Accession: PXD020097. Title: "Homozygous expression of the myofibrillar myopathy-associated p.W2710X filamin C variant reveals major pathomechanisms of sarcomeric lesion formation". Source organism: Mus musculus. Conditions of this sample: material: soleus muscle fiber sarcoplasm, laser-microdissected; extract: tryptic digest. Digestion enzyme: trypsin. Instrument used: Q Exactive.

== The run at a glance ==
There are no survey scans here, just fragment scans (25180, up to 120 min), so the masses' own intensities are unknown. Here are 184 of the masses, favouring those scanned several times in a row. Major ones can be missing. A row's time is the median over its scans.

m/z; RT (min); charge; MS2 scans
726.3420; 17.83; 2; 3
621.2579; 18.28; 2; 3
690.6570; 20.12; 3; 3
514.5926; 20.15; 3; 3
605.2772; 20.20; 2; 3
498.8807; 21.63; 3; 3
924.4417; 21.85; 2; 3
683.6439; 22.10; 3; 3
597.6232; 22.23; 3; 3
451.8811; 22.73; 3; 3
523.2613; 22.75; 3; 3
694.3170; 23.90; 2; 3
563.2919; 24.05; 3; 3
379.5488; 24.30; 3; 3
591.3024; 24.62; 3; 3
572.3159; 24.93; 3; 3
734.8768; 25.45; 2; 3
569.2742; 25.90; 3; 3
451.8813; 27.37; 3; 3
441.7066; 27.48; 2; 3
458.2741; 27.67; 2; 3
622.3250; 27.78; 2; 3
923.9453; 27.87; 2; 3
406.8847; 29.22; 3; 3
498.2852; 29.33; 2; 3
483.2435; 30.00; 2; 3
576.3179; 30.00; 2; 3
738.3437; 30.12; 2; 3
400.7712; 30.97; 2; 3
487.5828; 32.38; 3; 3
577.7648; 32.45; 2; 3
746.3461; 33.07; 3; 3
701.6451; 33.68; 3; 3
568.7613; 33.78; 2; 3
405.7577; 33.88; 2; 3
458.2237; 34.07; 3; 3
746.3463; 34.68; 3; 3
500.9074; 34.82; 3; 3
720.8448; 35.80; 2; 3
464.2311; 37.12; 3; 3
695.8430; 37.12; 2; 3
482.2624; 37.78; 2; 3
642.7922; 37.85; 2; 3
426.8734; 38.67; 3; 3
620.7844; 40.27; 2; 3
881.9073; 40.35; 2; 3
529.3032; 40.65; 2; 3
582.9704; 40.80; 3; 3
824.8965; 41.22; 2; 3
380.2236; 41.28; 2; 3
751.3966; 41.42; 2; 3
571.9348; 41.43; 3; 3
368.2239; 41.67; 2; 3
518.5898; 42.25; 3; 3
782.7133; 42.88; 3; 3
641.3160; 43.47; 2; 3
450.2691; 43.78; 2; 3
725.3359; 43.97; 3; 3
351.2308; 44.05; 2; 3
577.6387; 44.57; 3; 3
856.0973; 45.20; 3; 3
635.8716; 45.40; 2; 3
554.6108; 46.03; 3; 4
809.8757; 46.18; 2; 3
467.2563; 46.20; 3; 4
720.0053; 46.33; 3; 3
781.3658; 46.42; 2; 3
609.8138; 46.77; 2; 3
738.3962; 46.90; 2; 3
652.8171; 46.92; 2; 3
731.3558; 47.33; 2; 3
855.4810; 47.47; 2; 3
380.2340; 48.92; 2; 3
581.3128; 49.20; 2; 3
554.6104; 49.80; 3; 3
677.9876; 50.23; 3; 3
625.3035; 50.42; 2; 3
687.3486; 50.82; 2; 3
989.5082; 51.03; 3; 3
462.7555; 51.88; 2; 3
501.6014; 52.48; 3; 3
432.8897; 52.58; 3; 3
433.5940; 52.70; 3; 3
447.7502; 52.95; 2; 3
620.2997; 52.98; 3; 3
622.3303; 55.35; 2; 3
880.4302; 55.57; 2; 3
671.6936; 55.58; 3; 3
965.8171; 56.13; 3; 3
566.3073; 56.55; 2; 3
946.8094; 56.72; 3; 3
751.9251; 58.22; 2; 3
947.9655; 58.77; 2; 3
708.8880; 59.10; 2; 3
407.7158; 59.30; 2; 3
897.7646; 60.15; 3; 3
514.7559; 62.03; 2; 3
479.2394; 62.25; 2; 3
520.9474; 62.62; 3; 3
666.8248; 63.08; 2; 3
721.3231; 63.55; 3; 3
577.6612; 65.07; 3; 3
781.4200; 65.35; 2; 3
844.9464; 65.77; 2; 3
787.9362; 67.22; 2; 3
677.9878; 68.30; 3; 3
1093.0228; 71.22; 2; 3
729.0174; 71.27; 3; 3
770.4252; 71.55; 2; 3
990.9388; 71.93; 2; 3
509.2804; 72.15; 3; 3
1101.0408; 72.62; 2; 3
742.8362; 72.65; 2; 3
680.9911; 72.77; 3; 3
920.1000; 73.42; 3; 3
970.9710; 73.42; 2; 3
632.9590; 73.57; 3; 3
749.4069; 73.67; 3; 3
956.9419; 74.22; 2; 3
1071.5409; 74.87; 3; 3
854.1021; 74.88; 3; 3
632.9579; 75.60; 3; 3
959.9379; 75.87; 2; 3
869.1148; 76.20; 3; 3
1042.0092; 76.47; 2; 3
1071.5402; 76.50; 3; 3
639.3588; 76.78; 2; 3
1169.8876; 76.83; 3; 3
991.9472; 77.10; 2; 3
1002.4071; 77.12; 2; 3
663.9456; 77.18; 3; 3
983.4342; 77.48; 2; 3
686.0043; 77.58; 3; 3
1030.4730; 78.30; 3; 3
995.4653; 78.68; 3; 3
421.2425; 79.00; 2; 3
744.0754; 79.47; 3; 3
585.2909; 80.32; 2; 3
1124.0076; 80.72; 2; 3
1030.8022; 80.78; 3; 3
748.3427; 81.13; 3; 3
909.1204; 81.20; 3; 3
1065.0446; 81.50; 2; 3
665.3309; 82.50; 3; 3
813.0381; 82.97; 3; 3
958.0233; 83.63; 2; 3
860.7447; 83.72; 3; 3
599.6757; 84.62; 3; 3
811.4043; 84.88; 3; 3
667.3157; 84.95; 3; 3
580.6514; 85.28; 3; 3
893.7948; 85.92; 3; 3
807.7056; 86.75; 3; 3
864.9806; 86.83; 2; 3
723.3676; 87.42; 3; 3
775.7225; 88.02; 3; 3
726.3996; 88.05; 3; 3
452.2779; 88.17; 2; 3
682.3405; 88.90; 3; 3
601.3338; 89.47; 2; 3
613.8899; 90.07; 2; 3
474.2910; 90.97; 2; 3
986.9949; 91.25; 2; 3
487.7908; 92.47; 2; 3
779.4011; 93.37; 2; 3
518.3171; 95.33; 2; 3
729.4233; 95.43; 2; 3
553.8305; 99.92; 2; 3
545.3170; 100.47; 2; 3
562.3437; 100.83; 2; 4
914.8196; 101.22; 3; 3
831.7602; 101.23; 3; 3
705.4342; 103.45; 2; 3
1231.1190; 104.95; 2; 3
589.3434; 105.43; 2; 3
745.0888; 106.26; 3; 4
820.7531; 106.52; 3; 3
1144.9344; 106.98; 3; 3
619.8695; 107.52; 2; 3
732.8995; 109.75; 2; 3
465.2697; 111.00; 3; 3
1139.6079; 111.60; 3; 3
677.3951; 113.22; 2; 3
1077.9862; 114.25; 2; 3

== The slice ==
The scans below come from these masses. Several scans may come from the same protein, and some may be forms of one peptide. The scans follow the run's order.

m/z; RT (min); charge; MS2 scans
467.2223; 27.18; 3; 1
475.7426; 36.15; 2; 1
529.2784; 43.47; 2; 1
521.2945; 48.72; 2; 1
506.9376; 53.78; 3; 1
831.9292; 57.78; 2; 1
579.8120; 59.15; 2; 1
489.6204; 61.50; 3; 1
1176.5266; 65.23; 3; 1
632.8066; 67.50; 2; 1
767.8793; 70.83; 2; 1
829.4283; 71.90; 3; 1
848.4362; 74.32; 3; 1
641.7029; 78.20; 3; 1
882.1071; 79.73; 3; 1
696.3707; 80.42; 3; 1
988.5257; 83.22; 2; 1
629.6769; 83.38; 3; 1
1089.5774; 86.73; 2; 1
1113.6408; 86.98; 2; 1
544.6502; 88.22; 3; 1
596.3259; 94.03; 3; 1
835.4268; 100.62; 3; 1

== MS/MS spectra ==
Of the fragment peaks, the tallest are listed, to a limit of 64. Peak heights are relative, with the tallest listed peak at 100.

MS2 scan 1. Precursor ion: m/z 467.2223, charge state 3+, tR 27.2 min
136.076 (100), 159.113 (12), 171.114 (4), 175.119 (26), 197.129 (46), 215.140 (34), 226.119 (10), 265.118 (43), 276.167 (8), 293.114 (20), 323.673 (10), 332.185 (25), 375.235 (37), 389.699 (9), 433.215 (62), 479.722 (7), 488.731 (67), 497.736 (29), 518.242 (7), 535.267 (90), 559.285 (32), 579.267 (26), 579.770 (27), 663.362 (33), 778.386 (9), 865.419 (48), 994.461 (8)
What it could be:
* EIYESDKC(cam)SIR | 99%
Marked peaks: 136.076 (Y immonium), 175.119 (y1), 215.140 (a2), 265.118 (internal-YE-CO), 293.114 (internal-YE), 323.673 (y5-NH3++), 332.185 (y5++), 375.235 (y3), 389.699 (y6++), 433.215 (y7++), 488.731 (y8-H2O++), 497.736 (y8++), 518.242 (y4-NH3), 535.267 (y4), 579.267 (y9++), 579.770 (y9++ isotope), 663.362 (y5), 778.386 (y6), 865.419 (y7), 994.461 (y8)

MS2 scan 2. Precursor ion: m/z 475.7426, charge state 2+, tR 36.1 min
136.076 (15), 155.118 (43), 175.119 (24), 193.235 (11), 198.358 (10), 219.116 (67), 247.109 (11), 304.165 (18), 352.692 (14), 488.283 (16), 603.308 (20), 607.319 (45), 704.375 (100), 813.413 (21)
What it could be:
* M(ox)VPPSFTR | 90%
Marked peaks: 175.119 (y1), 219.116 (a2), 247.109 (b2), 304.165 (y5++), 352.692 (y6++), 607.319 (y5), 704.375 (y6)

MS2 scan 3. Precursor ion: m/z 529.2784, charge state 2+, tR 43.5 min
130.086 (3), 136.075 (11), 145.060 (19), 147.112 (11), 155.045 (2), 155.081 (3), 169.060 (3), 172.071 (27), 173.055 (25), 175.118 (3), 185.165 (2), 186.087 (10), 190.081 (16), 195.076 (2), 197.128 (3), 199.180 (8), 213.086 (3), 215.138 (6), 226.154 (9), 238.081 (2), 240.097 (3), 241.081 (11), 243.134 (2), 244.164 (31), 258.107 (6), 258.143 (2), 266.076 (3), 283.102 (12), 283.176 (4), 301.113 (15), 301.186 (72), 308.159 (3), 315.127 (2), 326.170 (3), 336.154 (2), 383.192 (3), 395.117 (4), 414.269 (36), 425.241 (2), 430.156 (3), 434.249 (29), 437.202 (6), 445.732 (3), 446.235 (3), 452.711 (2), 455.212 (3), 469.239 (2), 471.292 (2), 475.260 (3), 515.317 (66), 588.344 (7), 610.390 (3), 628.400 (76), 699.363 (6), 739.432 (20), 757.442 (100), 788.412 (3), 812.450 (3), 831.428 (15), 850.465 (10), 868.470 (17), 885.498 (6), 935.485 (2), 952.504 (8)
What it could be:
* DGQELTLGPK | 99%
Marked peaks: 130.086 (y1-NH3), 145.060 (a2), 147.112 (y1), 155.045 (b2-H2O), 155.081 (internal-GP), 173.055 (b2), 186.087 (internal-GQ), 197.128 (internal-LT-H2O), 215.138 (internal-LT), 226.154 (y2-H2O), 240.097 (internal-QE-H2O), 243.134 (internal-EL), 244.164 (y2), 258.107 (internal-QE), 283.102 (b3-H2O), 283.176 (y3-H2O), 301.113 (b3), 301.186 (y3), 315.127 (internal-GQE), 414.269 (y4), 430.156 (b4), 434.249 (y8-H2O++), 515.317 (y5), 610.390 (y6-H2O), 628.400 (y6), 739.432 (y7-H2O), 757.442 (y7), 868.470 (y8-NH3), 885.498 (y8)

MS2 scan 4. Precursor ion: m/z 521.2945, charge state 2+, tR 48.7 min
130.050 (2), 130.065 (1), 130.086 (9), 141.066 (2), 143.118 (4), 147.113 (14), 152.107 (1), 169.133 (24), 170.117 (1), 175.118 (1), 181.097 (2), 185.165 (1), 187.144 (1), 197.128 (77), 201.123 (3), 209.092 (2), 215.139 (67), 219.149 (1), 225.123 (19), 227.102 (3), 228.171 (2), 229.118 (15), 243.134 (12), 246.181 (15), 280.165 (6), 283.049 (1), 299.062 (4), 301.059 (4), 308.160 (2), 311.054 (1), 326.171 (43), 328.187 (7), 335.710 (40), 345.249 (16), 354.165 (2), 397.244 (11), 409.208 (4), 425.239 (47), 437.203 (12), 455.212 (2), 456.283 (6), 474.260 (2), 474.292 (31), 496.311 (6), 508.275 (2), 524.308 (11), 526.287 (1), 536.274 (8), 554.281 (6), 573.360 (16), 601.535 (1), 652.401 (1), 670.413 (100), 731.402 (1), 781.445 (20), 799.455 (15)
What it could be:
* ELEPVEVVK | 99%
Marked peaks: 130.086 (y1-NH3), 147.113 (y1), 169.133 (internal-PV-CO), 197.128 (internal-PV), 201.123 (internal-VE-CO), 209.092 (internal-EP-H2O), 215.139 (a2), 225.123 (b2-H2O), 227.102 (internal-EP), 228.171 (y2-H2O), 229.118 (internal-VE), 243.134 (b2), 246.181 (y2), 308.160 (internal-EPV-H2O), 326.171 (internal-EPV), 328.187 (internal-VEV), 335.710 (y6++), 345.249 (y3), 354.165 (b3-H2O), 425.239 (internal-PVEV), 455.212 (internal-EPVE), 456.283 (y4-H2O), 474.292 (y4), 524.308 (internal-PVEVV), 573.360 (y5), 652.401 (y6-H2O), 670.413 (y6), 781.445 (y7-H2O), 799.455 (y7)

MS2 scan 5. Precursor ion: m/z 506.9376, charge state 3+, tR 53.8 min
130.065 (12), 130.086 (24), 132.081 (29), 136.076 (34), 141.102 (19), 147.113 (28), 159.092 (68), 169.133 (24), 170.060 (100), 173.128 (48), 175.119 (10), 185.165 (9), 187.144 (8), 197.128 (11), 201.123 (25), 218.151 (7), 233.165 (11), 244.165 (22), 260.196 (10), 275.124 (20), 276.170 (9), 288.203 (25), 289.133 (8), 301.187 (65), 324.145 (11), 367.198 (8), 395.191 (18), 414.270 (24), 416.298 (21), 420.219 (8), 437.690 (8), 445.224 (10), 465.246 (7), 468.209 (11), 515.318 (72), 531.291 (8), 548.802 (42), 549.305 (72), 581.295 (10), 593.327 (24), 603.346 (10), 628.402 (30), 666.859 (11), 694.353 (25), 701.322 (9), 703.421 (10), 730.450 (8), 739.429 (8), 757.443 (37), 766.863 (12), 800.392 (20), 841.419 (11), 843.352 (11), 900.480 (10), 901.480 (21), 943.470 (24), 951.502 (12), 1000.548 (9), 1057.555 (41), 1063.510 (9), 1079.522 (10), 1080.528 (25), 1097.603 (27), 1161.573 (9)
Against scan 3, the neutral mass is about 461.25 Da heavier. Recurring here: that scan's y1, y2, y3, y4, y5, y6 and y7.
What it could be:
* WFKDGQELTLGPK | 99%
Marked peaks: 130.086 (y1-NH3), 147.113 (y1), 159.092 (W immonium), 244.165 (y2), 301.187 (y3), 414.270 (y4), 437.690 (b7-NH3++), 445.224 (b3-NH3), 515.318 (y5), 593.327 (y11++), 628.402 (y6), 666.859 (y12++), 739.429 (y7-H2O), 757.443 (y7), 1057.555 (y10)

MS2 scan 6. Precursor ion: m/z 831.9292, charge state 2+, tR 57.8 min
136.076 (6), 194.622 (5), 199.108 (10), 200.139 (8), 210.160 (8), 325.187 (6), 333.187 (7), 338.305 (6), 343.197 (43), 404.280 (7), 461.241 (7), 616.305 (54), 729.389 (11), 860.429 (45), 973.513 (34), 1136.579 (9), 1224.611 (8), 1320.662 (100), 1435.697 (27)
What it could be:
* KVDPSYLMLPGESAR | 99%
Marked peaks: 136.076 (Y immonium), 210.160 (b2-H2O), 325.187 (b3-H2O), 333.187 (y3), 343.197 (b3), 461.241 (internal-PSYL), 616.305 (y6), 729.389 (y7), 860.429 (y8), 973.513 (y9), 1136.579 (y10), 1320.662 (y12), 1435.697 (y13)

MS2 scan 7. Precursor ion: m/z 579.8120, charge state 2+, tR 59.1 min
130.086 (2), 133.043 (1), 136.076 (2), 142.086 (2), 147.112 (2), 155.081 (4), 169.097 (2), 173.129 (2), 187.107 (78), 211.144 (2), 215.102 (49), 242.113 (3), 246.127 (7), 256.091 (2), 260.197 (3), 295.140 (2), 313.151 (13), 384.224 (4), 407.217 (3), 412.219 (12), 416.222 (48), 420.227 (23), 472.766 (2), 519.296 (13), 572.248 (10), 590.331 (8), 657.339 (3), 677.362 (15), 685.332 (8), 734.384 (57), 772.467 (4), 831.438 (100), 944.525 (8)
What it could be:
* DVLPGSAVC(cam)LK | 99%
Marked peaks: 130.086 (y1-NH3), 133.043 (C(cam) immonium), 147.112 (y1), 155.081 (internal-PG), 187.107 (a2), 211.144 (internal-LP), 215.102 (b2), 242.113 (internal-PGS), 260.197 (y2), 313.151 (internal-PGSA), 407.217 (y8-H2O++), 412.219 (internal-PGSAV), 416.222 (y8++), 420.227 (y3), 472.766 (y9++), 519.296 (y4), 572.248 (internal-PGSAVC(cam)), 590.331 (y5), 677.362 (y6), 734.384 (y7), 831.438 (y8), 944.525 (y9)

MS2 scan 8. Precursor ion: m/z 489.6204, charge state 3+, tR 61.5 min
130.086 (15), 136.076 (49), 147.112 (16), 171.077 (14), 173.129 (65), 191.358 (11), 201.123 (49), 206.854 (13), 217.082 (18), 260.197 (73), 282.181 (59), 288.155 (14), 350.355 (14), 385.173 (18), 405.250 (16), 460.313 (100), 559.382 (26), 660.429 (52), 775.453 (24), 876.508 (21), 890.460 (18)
What it could be:
* YKISVTDTVSILK | 99%
Marked peaks: 130.086 (y1-NH3), 136.076 (Y immonium), 147.112 (y1), 173.129 (internal-IS-CO), 201.123 (internal-IS), 217.082 (internal-TD), 260.197 (y2), 288.155 (internal-SVT), 405.250 (b3), 460.313 (y4), 559.382 (y5), 660.429 (y6), 775.453 (y7), 876.508 (y8), 890.460 (b8-H2O)

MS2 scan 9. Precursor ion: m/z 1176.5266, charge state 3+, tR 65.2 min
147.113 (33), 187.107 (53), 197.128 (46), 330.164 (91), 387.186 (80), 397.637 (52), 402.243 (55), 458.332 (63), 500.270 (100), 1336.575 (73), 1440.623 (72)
What it could be:
* LTDVAIEDSGEYM(ox)C(cam)EAQNEAGSDHC(cam)TGIVIVK | 60%
Marked peaks: 147.113 (y1), 197.128 (b2-H2O), 330.164 (b3), 387.186 (internal-TDVA), 458.332 (y4), 500.270 (b5), 1440.623 (b13)

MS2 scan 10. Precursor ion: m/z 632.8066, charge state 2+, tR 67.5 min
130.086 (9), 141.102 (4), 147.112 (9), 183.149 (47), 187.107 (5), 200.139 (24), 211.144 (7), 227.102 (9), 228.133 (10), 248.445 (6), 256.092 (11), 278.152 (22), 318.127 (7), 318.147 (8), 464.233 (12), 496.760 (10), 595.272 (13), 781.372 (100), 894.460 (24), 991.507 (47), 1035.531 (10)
What it could be:
* GSEPISVMWMK | 99%
Marked peaks: 130.086 (y1-NH3), 147.112 (y1), 183.149 (internal-PI-CO), 187.107 (internal-SV), 211.144 (internal-PI), 227.102 (internal-EP), 256.092 (b3-H2O), 278.152 (y2), 318.127 (internal-MW), 318.147 (internal-SVM), 464.233 (y3), 595.272 (y4), 781.372 (y6), 894.460 (y7), 991.507 (y8)

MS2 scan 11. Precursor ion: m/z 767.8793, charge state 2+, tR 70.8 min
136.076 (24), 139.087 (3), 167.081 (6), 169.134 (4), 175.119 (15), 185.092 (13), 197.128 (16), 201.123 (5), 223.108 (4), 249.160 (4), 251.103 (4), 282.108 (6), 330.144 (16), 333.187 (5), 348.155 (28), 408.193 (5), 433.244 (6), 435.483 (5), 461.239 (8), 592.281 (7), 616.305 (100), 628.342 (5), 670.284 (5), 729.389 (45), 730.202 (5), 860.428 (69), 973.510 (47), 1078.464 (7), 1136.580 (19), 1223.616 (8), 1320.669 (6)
Compared with scan 6, this peptide measures about 128.10 Da lighter. Recurring here: scan 6's y3, y6, y7, y8, y9, y10 and y12.
What it could be:
* VDPSYLMLPGESAR | 99%
Marked peaks: 136.076 (Y immonium), 167.081 (internal-PS-H2O), 175.119 (y1), 185.092 (internal-PS), 223.108 (internal-SY-CO), 251.103 (internal-SY), 330.144 (internal-PSY-H2O), 333.187 (y3), 348.155 (internal-PSY), 408.193 (internal-YLM), 461.239 (internal-PSYL), 592.281 (internal-PSYLM), 616.305 (y6), 729.389 (y7), 860.428 (y8), 973.510 (y9), 1136.580 (y10), 1223.616 (y11), 1320.669 (y12)

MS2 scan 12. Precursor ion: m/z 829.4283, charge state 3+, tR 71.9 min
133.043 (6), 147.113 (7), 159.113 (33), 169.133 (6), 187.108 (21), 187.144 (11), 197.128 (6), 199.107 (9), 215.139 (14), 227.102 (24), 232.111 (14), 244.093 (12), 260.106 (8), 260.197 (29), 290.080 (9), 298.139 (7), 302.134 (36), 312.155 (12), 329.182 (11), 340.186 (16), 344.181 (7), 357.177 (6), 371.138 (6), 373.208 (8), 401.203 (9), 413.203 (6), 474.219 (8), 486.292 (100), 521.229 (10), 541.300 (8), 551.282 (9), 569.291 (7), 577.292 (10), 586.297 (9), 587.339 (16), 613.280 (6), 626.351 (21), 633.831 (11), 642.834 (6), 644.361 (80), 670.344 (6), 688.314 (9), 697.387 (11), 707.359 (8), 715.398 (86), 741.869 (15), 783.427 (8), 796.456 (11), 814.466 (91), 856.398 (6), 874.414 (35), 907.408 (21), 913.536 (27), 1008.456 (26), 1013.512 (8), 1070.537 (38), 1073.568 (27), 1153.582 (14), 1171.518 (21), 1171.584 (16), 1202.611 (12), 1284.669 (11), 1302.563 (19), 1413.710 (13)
What it could be:
* SVDVTEKDPVTLEC(cam)VVAGTPELK | 99%
Marked peaks: 133.043 (C(cam) immonium), 147.113 (y1), 159.113 (a2), 169.133 (internal-PV-CO), 187.108 (b2), 187.144 (internal-TL-CO), 197.128 (internal-PV), 199.107 (internal-TP), 215.139 (internal-TL), 227.102 (internal-PE), 232.111 (internal-C(cam)V-CO), 260.106 (internal-C(cam)V), 260.197 (y2), 290.080 (internal-EC(cam)), 302.134 (b3), 312.155 (internal-DPV), 329.182 (internal-VAGT), 340.186 (internal-PEL), 344.181 (internal-TLE), 373.208 (a4), 401.203 (b4), 413.203 (internal-DPVT), 474.219 (internal-TEKD), 486.292 (y4), 577.292 (b11-H2O++), 586.297 (b11++), 587.339 (y5), 613.280 (b6-H2O), 626.351 (y6-H2O), 633.831 (b12-H2O++), 642.834 (b12++), 644.361 (y6), 697.387 (y7-H2O), 707.359 (b13++), 715.398 (y7), 796.456 (y8-H2O), 814.466 (y8), 856.398 (b8-H2O), 874.414 (b8), 913.536 (y9), 1070.537 (b10), 1073.568 (y10), 1153.582 (b11-H2O), 1171.584 (b11), 1202.611 (y11), 1284.669 (b12), 1413.710 (b13)

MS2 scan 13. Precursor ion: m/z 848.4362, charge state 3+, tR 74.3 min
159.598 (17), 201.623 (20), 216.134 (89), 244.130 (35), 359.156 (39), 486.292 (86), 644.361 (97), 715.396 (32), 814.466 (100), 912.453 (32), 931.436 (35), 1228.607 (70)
What it could be:
* (cam)-SVDVTEKDPVTLEC(cam)VVAGTPELK | 35%
Marked peaks: 216.134 (a2), 244.130 (b2), 359.156 (b3), 486.292 (y4), 644.361 (y6), 715.396 (y7), 814.466 (y8), 931.436 (b8), 1228.607 (b11)

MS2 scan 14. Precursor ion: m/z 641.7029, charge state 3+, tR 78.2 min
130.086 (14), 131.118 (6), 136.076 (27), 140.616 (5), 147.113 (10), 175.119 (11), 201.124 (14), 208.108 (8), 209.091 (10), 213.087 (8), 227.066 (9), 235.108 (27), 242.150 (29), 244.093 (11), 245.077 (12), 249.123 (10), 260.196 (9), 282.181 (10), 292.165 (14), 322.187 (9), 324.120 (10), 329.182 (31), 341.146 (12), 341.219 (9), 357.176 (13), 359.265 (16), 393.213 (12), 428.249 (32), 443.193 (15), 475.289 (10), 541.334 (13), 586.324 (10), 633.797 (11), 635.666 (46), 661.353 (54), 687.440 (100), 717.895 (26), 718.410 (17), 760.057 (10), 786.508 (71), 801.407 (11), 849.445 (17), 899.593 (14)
What it could be:
* YKTFLQDQLVSLQVLK | 99%
Marked peaks: 130.086 (y1-NH3), 136.076 (Y immonium), 147.113 (y1), 260.196 (y2), 292.165 (b2), 329.182 (internal-SLQ), 341.219 (internal-QLV), 357.176 (internal-LQD), 359.265 (y3), 393.213 (b3), 428.249 (internal-QLVS), 687.440 (y6), 786.508 (y7), 899.593 (y8)

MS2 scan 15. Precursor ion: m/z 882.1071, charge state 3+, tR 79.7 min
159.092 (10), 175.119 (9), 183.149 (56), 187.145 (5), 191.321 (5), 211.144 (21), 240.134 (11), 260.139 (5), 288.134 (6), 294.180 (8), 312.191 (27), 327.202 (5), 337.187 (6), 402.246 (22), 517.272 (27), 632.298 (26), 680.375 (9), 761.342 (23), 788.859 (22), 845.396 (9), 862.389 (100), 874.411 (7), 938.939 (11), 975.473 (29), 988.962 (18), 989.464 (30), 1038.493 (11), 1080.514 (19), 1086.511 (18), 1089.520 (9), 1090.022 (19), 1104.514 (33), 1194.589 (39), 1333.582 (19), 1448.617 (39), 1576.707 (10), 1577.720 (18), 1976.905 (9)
What it could be:
* GSLPITVTWLKDNDEITEDDNIR | 99%
Marked peaks: 159.092 (W immonium), 175.119 (y1), 183.149 (internal-LP-CO), 211.144 (internal-LP), 240.134 (b3-H2O), 260.139 (internal-TW-CO), 288.134 (internal-TW), 294.180 (internal-PIT-H2O), 312.191 (internal-PIT), 337.187 (b4-H2O), 402.246 (y3), 517.272 (y4), 632.298 (y5), 761.342 (y6), 788.859 (y13++), 845.396 (y14++), 862.389 (y7), 975.473 (y8), 988.962 (y16++), 989.464 (y16++ isotope), 1038.493 (y17++), 1080.514 (y18-NH3++), 1086.511 (y9-H2O), 1104.514 (y9), 1333.582 (y11), 1448.617 (y12), 1576.707 (y13), 1577.720 (y13 isotope), 1976.905 (y16)

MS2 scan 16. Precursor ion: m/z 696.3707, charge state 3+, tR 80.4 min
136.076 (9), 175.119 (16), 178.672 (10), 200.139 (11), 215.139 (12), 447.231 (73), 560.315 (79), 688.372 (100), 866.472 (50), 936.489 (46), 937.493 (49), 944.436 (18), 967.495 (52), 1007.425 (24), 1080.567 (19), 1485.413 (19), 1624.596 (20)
What it could be:
* KYGISFVDGLATFQISNAR | 90%
Marked peaks: 136.076 (Y immonium), 175.119 (y1), 447.231 (y4), 560.315 (y5), 688.372 (y6), 936.489 (y8), 937.493 (y8 isotope), 967.495 (b9), 1080.567 (b10)

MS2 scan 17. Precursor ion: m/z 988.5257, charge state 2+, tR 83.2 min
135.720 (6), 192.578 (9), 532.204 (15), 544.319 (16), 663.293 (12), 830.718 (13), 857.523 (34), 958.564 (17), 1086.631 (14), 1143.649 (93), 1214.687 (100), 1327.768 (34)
What it could be:
* VDDFTALAGQTVTLQAAVR | 90%
Marked peaks: 544.319 (y5), 857.523 (y8), 958.564 (y9), 1086.631 (y10), 1143.649 (y11), 1214.687 (y12), 1327.768 (y13)

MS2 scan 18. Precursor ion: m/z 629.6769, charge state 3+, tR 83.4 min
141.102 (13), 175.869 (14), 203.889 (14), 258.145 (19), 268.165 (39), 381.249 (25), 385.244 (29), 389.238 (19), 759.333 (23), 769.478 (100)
What it could be:
* ENM(ox)ATLTVLEPAVIIEK | 60%
Marked peaks: 258.145 (y2-H2O), 268.165 (internal-PAV), 381.249 (internal-PAVI), 385.244 (y7++), 389.238 (y3), 759.333 (b7-H2O), 769.478 (y7)

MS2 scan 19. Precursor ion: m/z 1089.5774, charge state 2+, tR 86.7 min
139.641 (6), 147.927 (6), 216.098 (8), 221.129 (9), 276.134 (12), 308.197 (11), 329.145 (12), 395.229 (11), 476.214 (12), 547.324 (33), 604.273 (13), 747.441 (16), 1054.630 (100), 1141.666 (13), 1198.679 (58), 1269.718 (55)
What it could be:
* SSATFQSTVAGSPPISITWLK | 90%
Marked peaks: 216.098 (internal-QS), 276.134 (internal-FQ), 308.197 (internal-PPI), 329.145 (b4-H2O), 395.229 (internal-SPPI), 476.214 (b5-H2O), 547.324 (y4), 604.273 (b6-H2O), 747.441 (y6), 1054.630 (y9), 1141.666 (y10), 1198.679 (y11), 1269.718 (y12)

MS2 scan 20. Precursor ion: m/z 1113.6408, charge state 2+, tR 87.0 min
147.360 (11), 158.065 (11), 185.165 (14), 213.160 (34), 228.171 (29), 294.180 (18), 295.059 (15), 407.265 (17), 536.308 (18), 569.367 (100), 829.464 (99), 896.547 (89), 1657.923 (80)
What it could be:
* VIVKEPPVFSSFPPIVETLK | 60%
Marked peaks: 185.165 (a2), 213.160 (b2), 228.171 (internal-VK), 294.180 (internal-PPV), 407.265 (internal-PPIV), 536.308 (internal-PPIVE), 569.367 (b5), 829.464 (y15++), 896.547 (y8), 1657.923 (y15)

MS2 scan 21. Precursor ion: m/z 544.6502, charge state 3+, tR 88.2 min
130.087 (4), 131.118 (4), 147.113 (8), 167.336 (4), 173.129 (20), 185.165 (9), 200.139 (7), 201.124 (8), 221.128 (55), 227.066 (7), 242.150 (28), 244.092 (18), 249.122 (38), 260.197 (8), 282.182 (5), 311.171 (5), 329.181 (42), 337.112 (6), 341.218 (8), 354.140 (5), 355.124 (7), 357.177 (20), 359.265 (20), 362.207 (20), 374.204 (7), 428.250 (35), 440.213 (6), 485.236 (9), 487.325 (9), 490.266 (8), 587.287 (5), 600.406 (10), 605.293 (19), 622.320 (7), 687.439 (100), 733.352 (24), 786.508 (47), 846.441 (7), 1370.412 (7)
Relative to scan 14, the neutral mass is about 291.16 Da lighter. Recurring here: that scan's y1, y2, y3, y6 and y7.
What it could be:
* TFLQDQLVSLQVLK | 99%
Marked peaks: 130.087 (y1-NH3), 147.113 (y1), 173.129 (internal-SL-CO), 201.124 (internal-SL), 221.128 (a2), 242.150 (internal-LQ), 244.092 (internal-QD), 249.122 (b2), 260.197 (y2), 311.171 (internal-SLQ-H2O), 329.181 (internal-SLQ), 341.218 (internal-QLV), 357.177 (internal-LQD), 359.265 (y3), 362.207 (b3), 428.250 (internal-QLVS), 485.236 (internal-LQDQ), 487.325 (y4), 490.266 (b4), 587.287 (b5-H2O), 600.406 (y5), 605.293 (b5), 687.439 (y6), 733.352 (b6), 786.508 (y7), 846.441 (b7)

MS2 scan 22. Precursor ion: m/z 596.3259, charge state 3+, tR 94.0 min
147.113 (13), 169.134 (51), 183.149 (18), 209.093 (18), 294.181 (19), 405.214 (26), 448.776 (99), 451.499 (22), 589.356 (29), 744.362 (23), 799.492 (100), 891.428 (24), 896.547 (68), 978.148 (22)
What it could be:
* EPPVFSSFPPIVETLK | 90%
Marked peaks: 147.113 (y1), 209.093 (b2-H2O), 294.181 (internal-PPV), 405.214 (b4-H2O), 448.776 (y8++), 589.356 (y5), 744.362 (b7), 799.492 (y7), 891.428 (b8), 896.547 (y8)

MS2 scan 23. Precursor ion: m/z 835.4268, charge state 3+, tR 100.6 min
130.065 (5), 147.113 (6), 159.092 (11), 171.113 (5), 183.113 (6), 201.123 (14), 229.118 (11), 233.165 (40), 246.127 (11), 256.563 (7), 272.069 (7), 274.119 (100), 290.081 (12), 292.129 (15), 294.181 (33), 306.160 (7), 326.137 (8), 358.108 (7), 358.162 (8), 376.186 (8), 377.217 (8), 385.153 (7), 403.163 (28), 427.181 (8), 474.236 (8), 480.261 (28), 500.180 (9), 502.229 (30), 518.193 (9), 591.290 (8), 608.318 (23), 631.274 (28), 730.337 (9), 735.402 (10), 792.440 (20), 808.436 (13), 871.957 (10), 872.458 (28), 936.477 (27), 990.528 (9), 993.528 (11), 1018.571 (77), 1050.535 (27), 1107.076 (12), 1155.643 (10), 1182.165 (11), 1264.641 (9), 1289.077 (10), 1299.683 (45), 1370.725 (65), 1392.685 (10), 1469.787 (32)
What it could be:
* GSFIDLEC(cam)IVAGSHPISIQWFK | 99%
Marked peaks: 147.113 (y1), 159.092 (W immonium), 171.113 (internal-VA), 183.113 (internal-IS-H2O), 201.123 (internal-IS), 229.118 (internal-ID), 272.069 (internal-EC(cam)-H2O), 274.119 (b3-H2O), 290.081 (internal-EC(cam)), 292.129 (b3), 294.181 (y2), 358.162 (internal-DLE), 376.186 (internal-FID), 385.153 (internal-LEC(cam)-H2O), 403.163 (internal-LEC(cam)), 480.261 (y3), 502.229 (b5-H2O), 518.193 (internal-DLEC(cam)), 591.290 (y4-NH3), 608.318 (y4), 735.402 (y13++), 808.436 (y6), 871.957 (y15++), 936.477 (y16++), 1018.571 (y8), 1050.535 (y18++), 1107.076 (y19++), 1155.643 (y9), 1299.683 (y11), 1370.725 (y12), 1469.787 (y13)

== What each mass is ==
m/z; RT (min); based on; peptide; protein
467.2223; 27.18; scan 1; EIYESDKC(cam)SIR; Ttn
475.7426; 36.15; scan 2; M(ox)VPPSFTR; Ttn
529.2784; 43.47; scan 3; DGQELTLGPK; Ttn
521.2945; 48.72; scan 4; ELEPVEVVK; Ttn
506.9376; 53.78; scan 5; WFKDGQELTLGPK; Ttn
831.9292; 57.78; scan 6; KVDPSYLMLPGESAR; Ttn
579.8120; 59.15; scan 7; DVLPGSAVC(cam)LK; Ttn
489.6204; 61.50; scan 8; YKISVTDTVSILK; Ttn
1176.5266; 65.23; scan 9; LTDVAIEDSGEYM(ox)C(cam)EAQNEAGSDHC(cam)TGIVIVK (uncertain); Ttn, if the peptide is right
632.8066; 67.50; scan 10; GSEPISVMWMK; Ttn
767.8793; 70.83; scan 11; VDPSYLMLPGESAR; Ttn
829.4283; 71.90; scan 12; SVDVTEKDPVTLEC(cam)VVAGTPELK; Ttn
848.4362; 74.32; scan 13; (cam)-SVDVTEKDPVTLEC(cam)VVAGTPELK (only a guess); Ttn, if the peptide is right
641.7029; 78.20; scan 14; YKTFLQDQLVSLQVLK; Ttn
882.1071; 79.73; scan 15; GSLPITVTWLKDNDEITEDDNIR; Ttn
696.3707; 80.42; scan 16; KYGISFVDGLATFQISNAR; Ttn
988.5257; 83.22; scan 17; VDDFTALAGQTVTLQAAVR; Ttn
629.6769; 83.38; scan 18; ENM(ox)ATLTVLEPAVIIEK (uncertain); Ttn, if the peptide is right
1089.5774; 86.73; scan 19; SSATFQSTVAGSPPISITWLK; Ttn
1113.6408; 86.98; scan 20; VIVKEPPVFSSFPPIVETLK (uncertain); Ttn, if the peptide is right
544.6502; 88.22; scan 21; TFLQDQLVSLQVLK; Ttn
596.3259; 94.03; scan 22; EPPVFSSFPPIVETLK; Ttn
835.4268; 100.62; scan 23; GSFIDLEC(cam)IVAGSHPISIQWFK; Ttn

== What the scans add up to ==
- Scans 1, 2, 3, 4, 5, 6, 7, 8, 10, 11, 12, 14, 15, 16, 17, 19, 21, 22 and 23: 19 peptides of Titin (Ttn, A2ASS6). These scans cover residues 4383-4393, 4630-4644, 4818-4847, 5104-5114, 5327-5342, 5399-5421, 5500-5525, 5577-5598, 5795-5813, 5848-5856, 5951-5971, 6037-6059, 6403-6418 and 6685-6692 of its 35213 residues. Scans 9, 13, 18 and 20 may belong here too.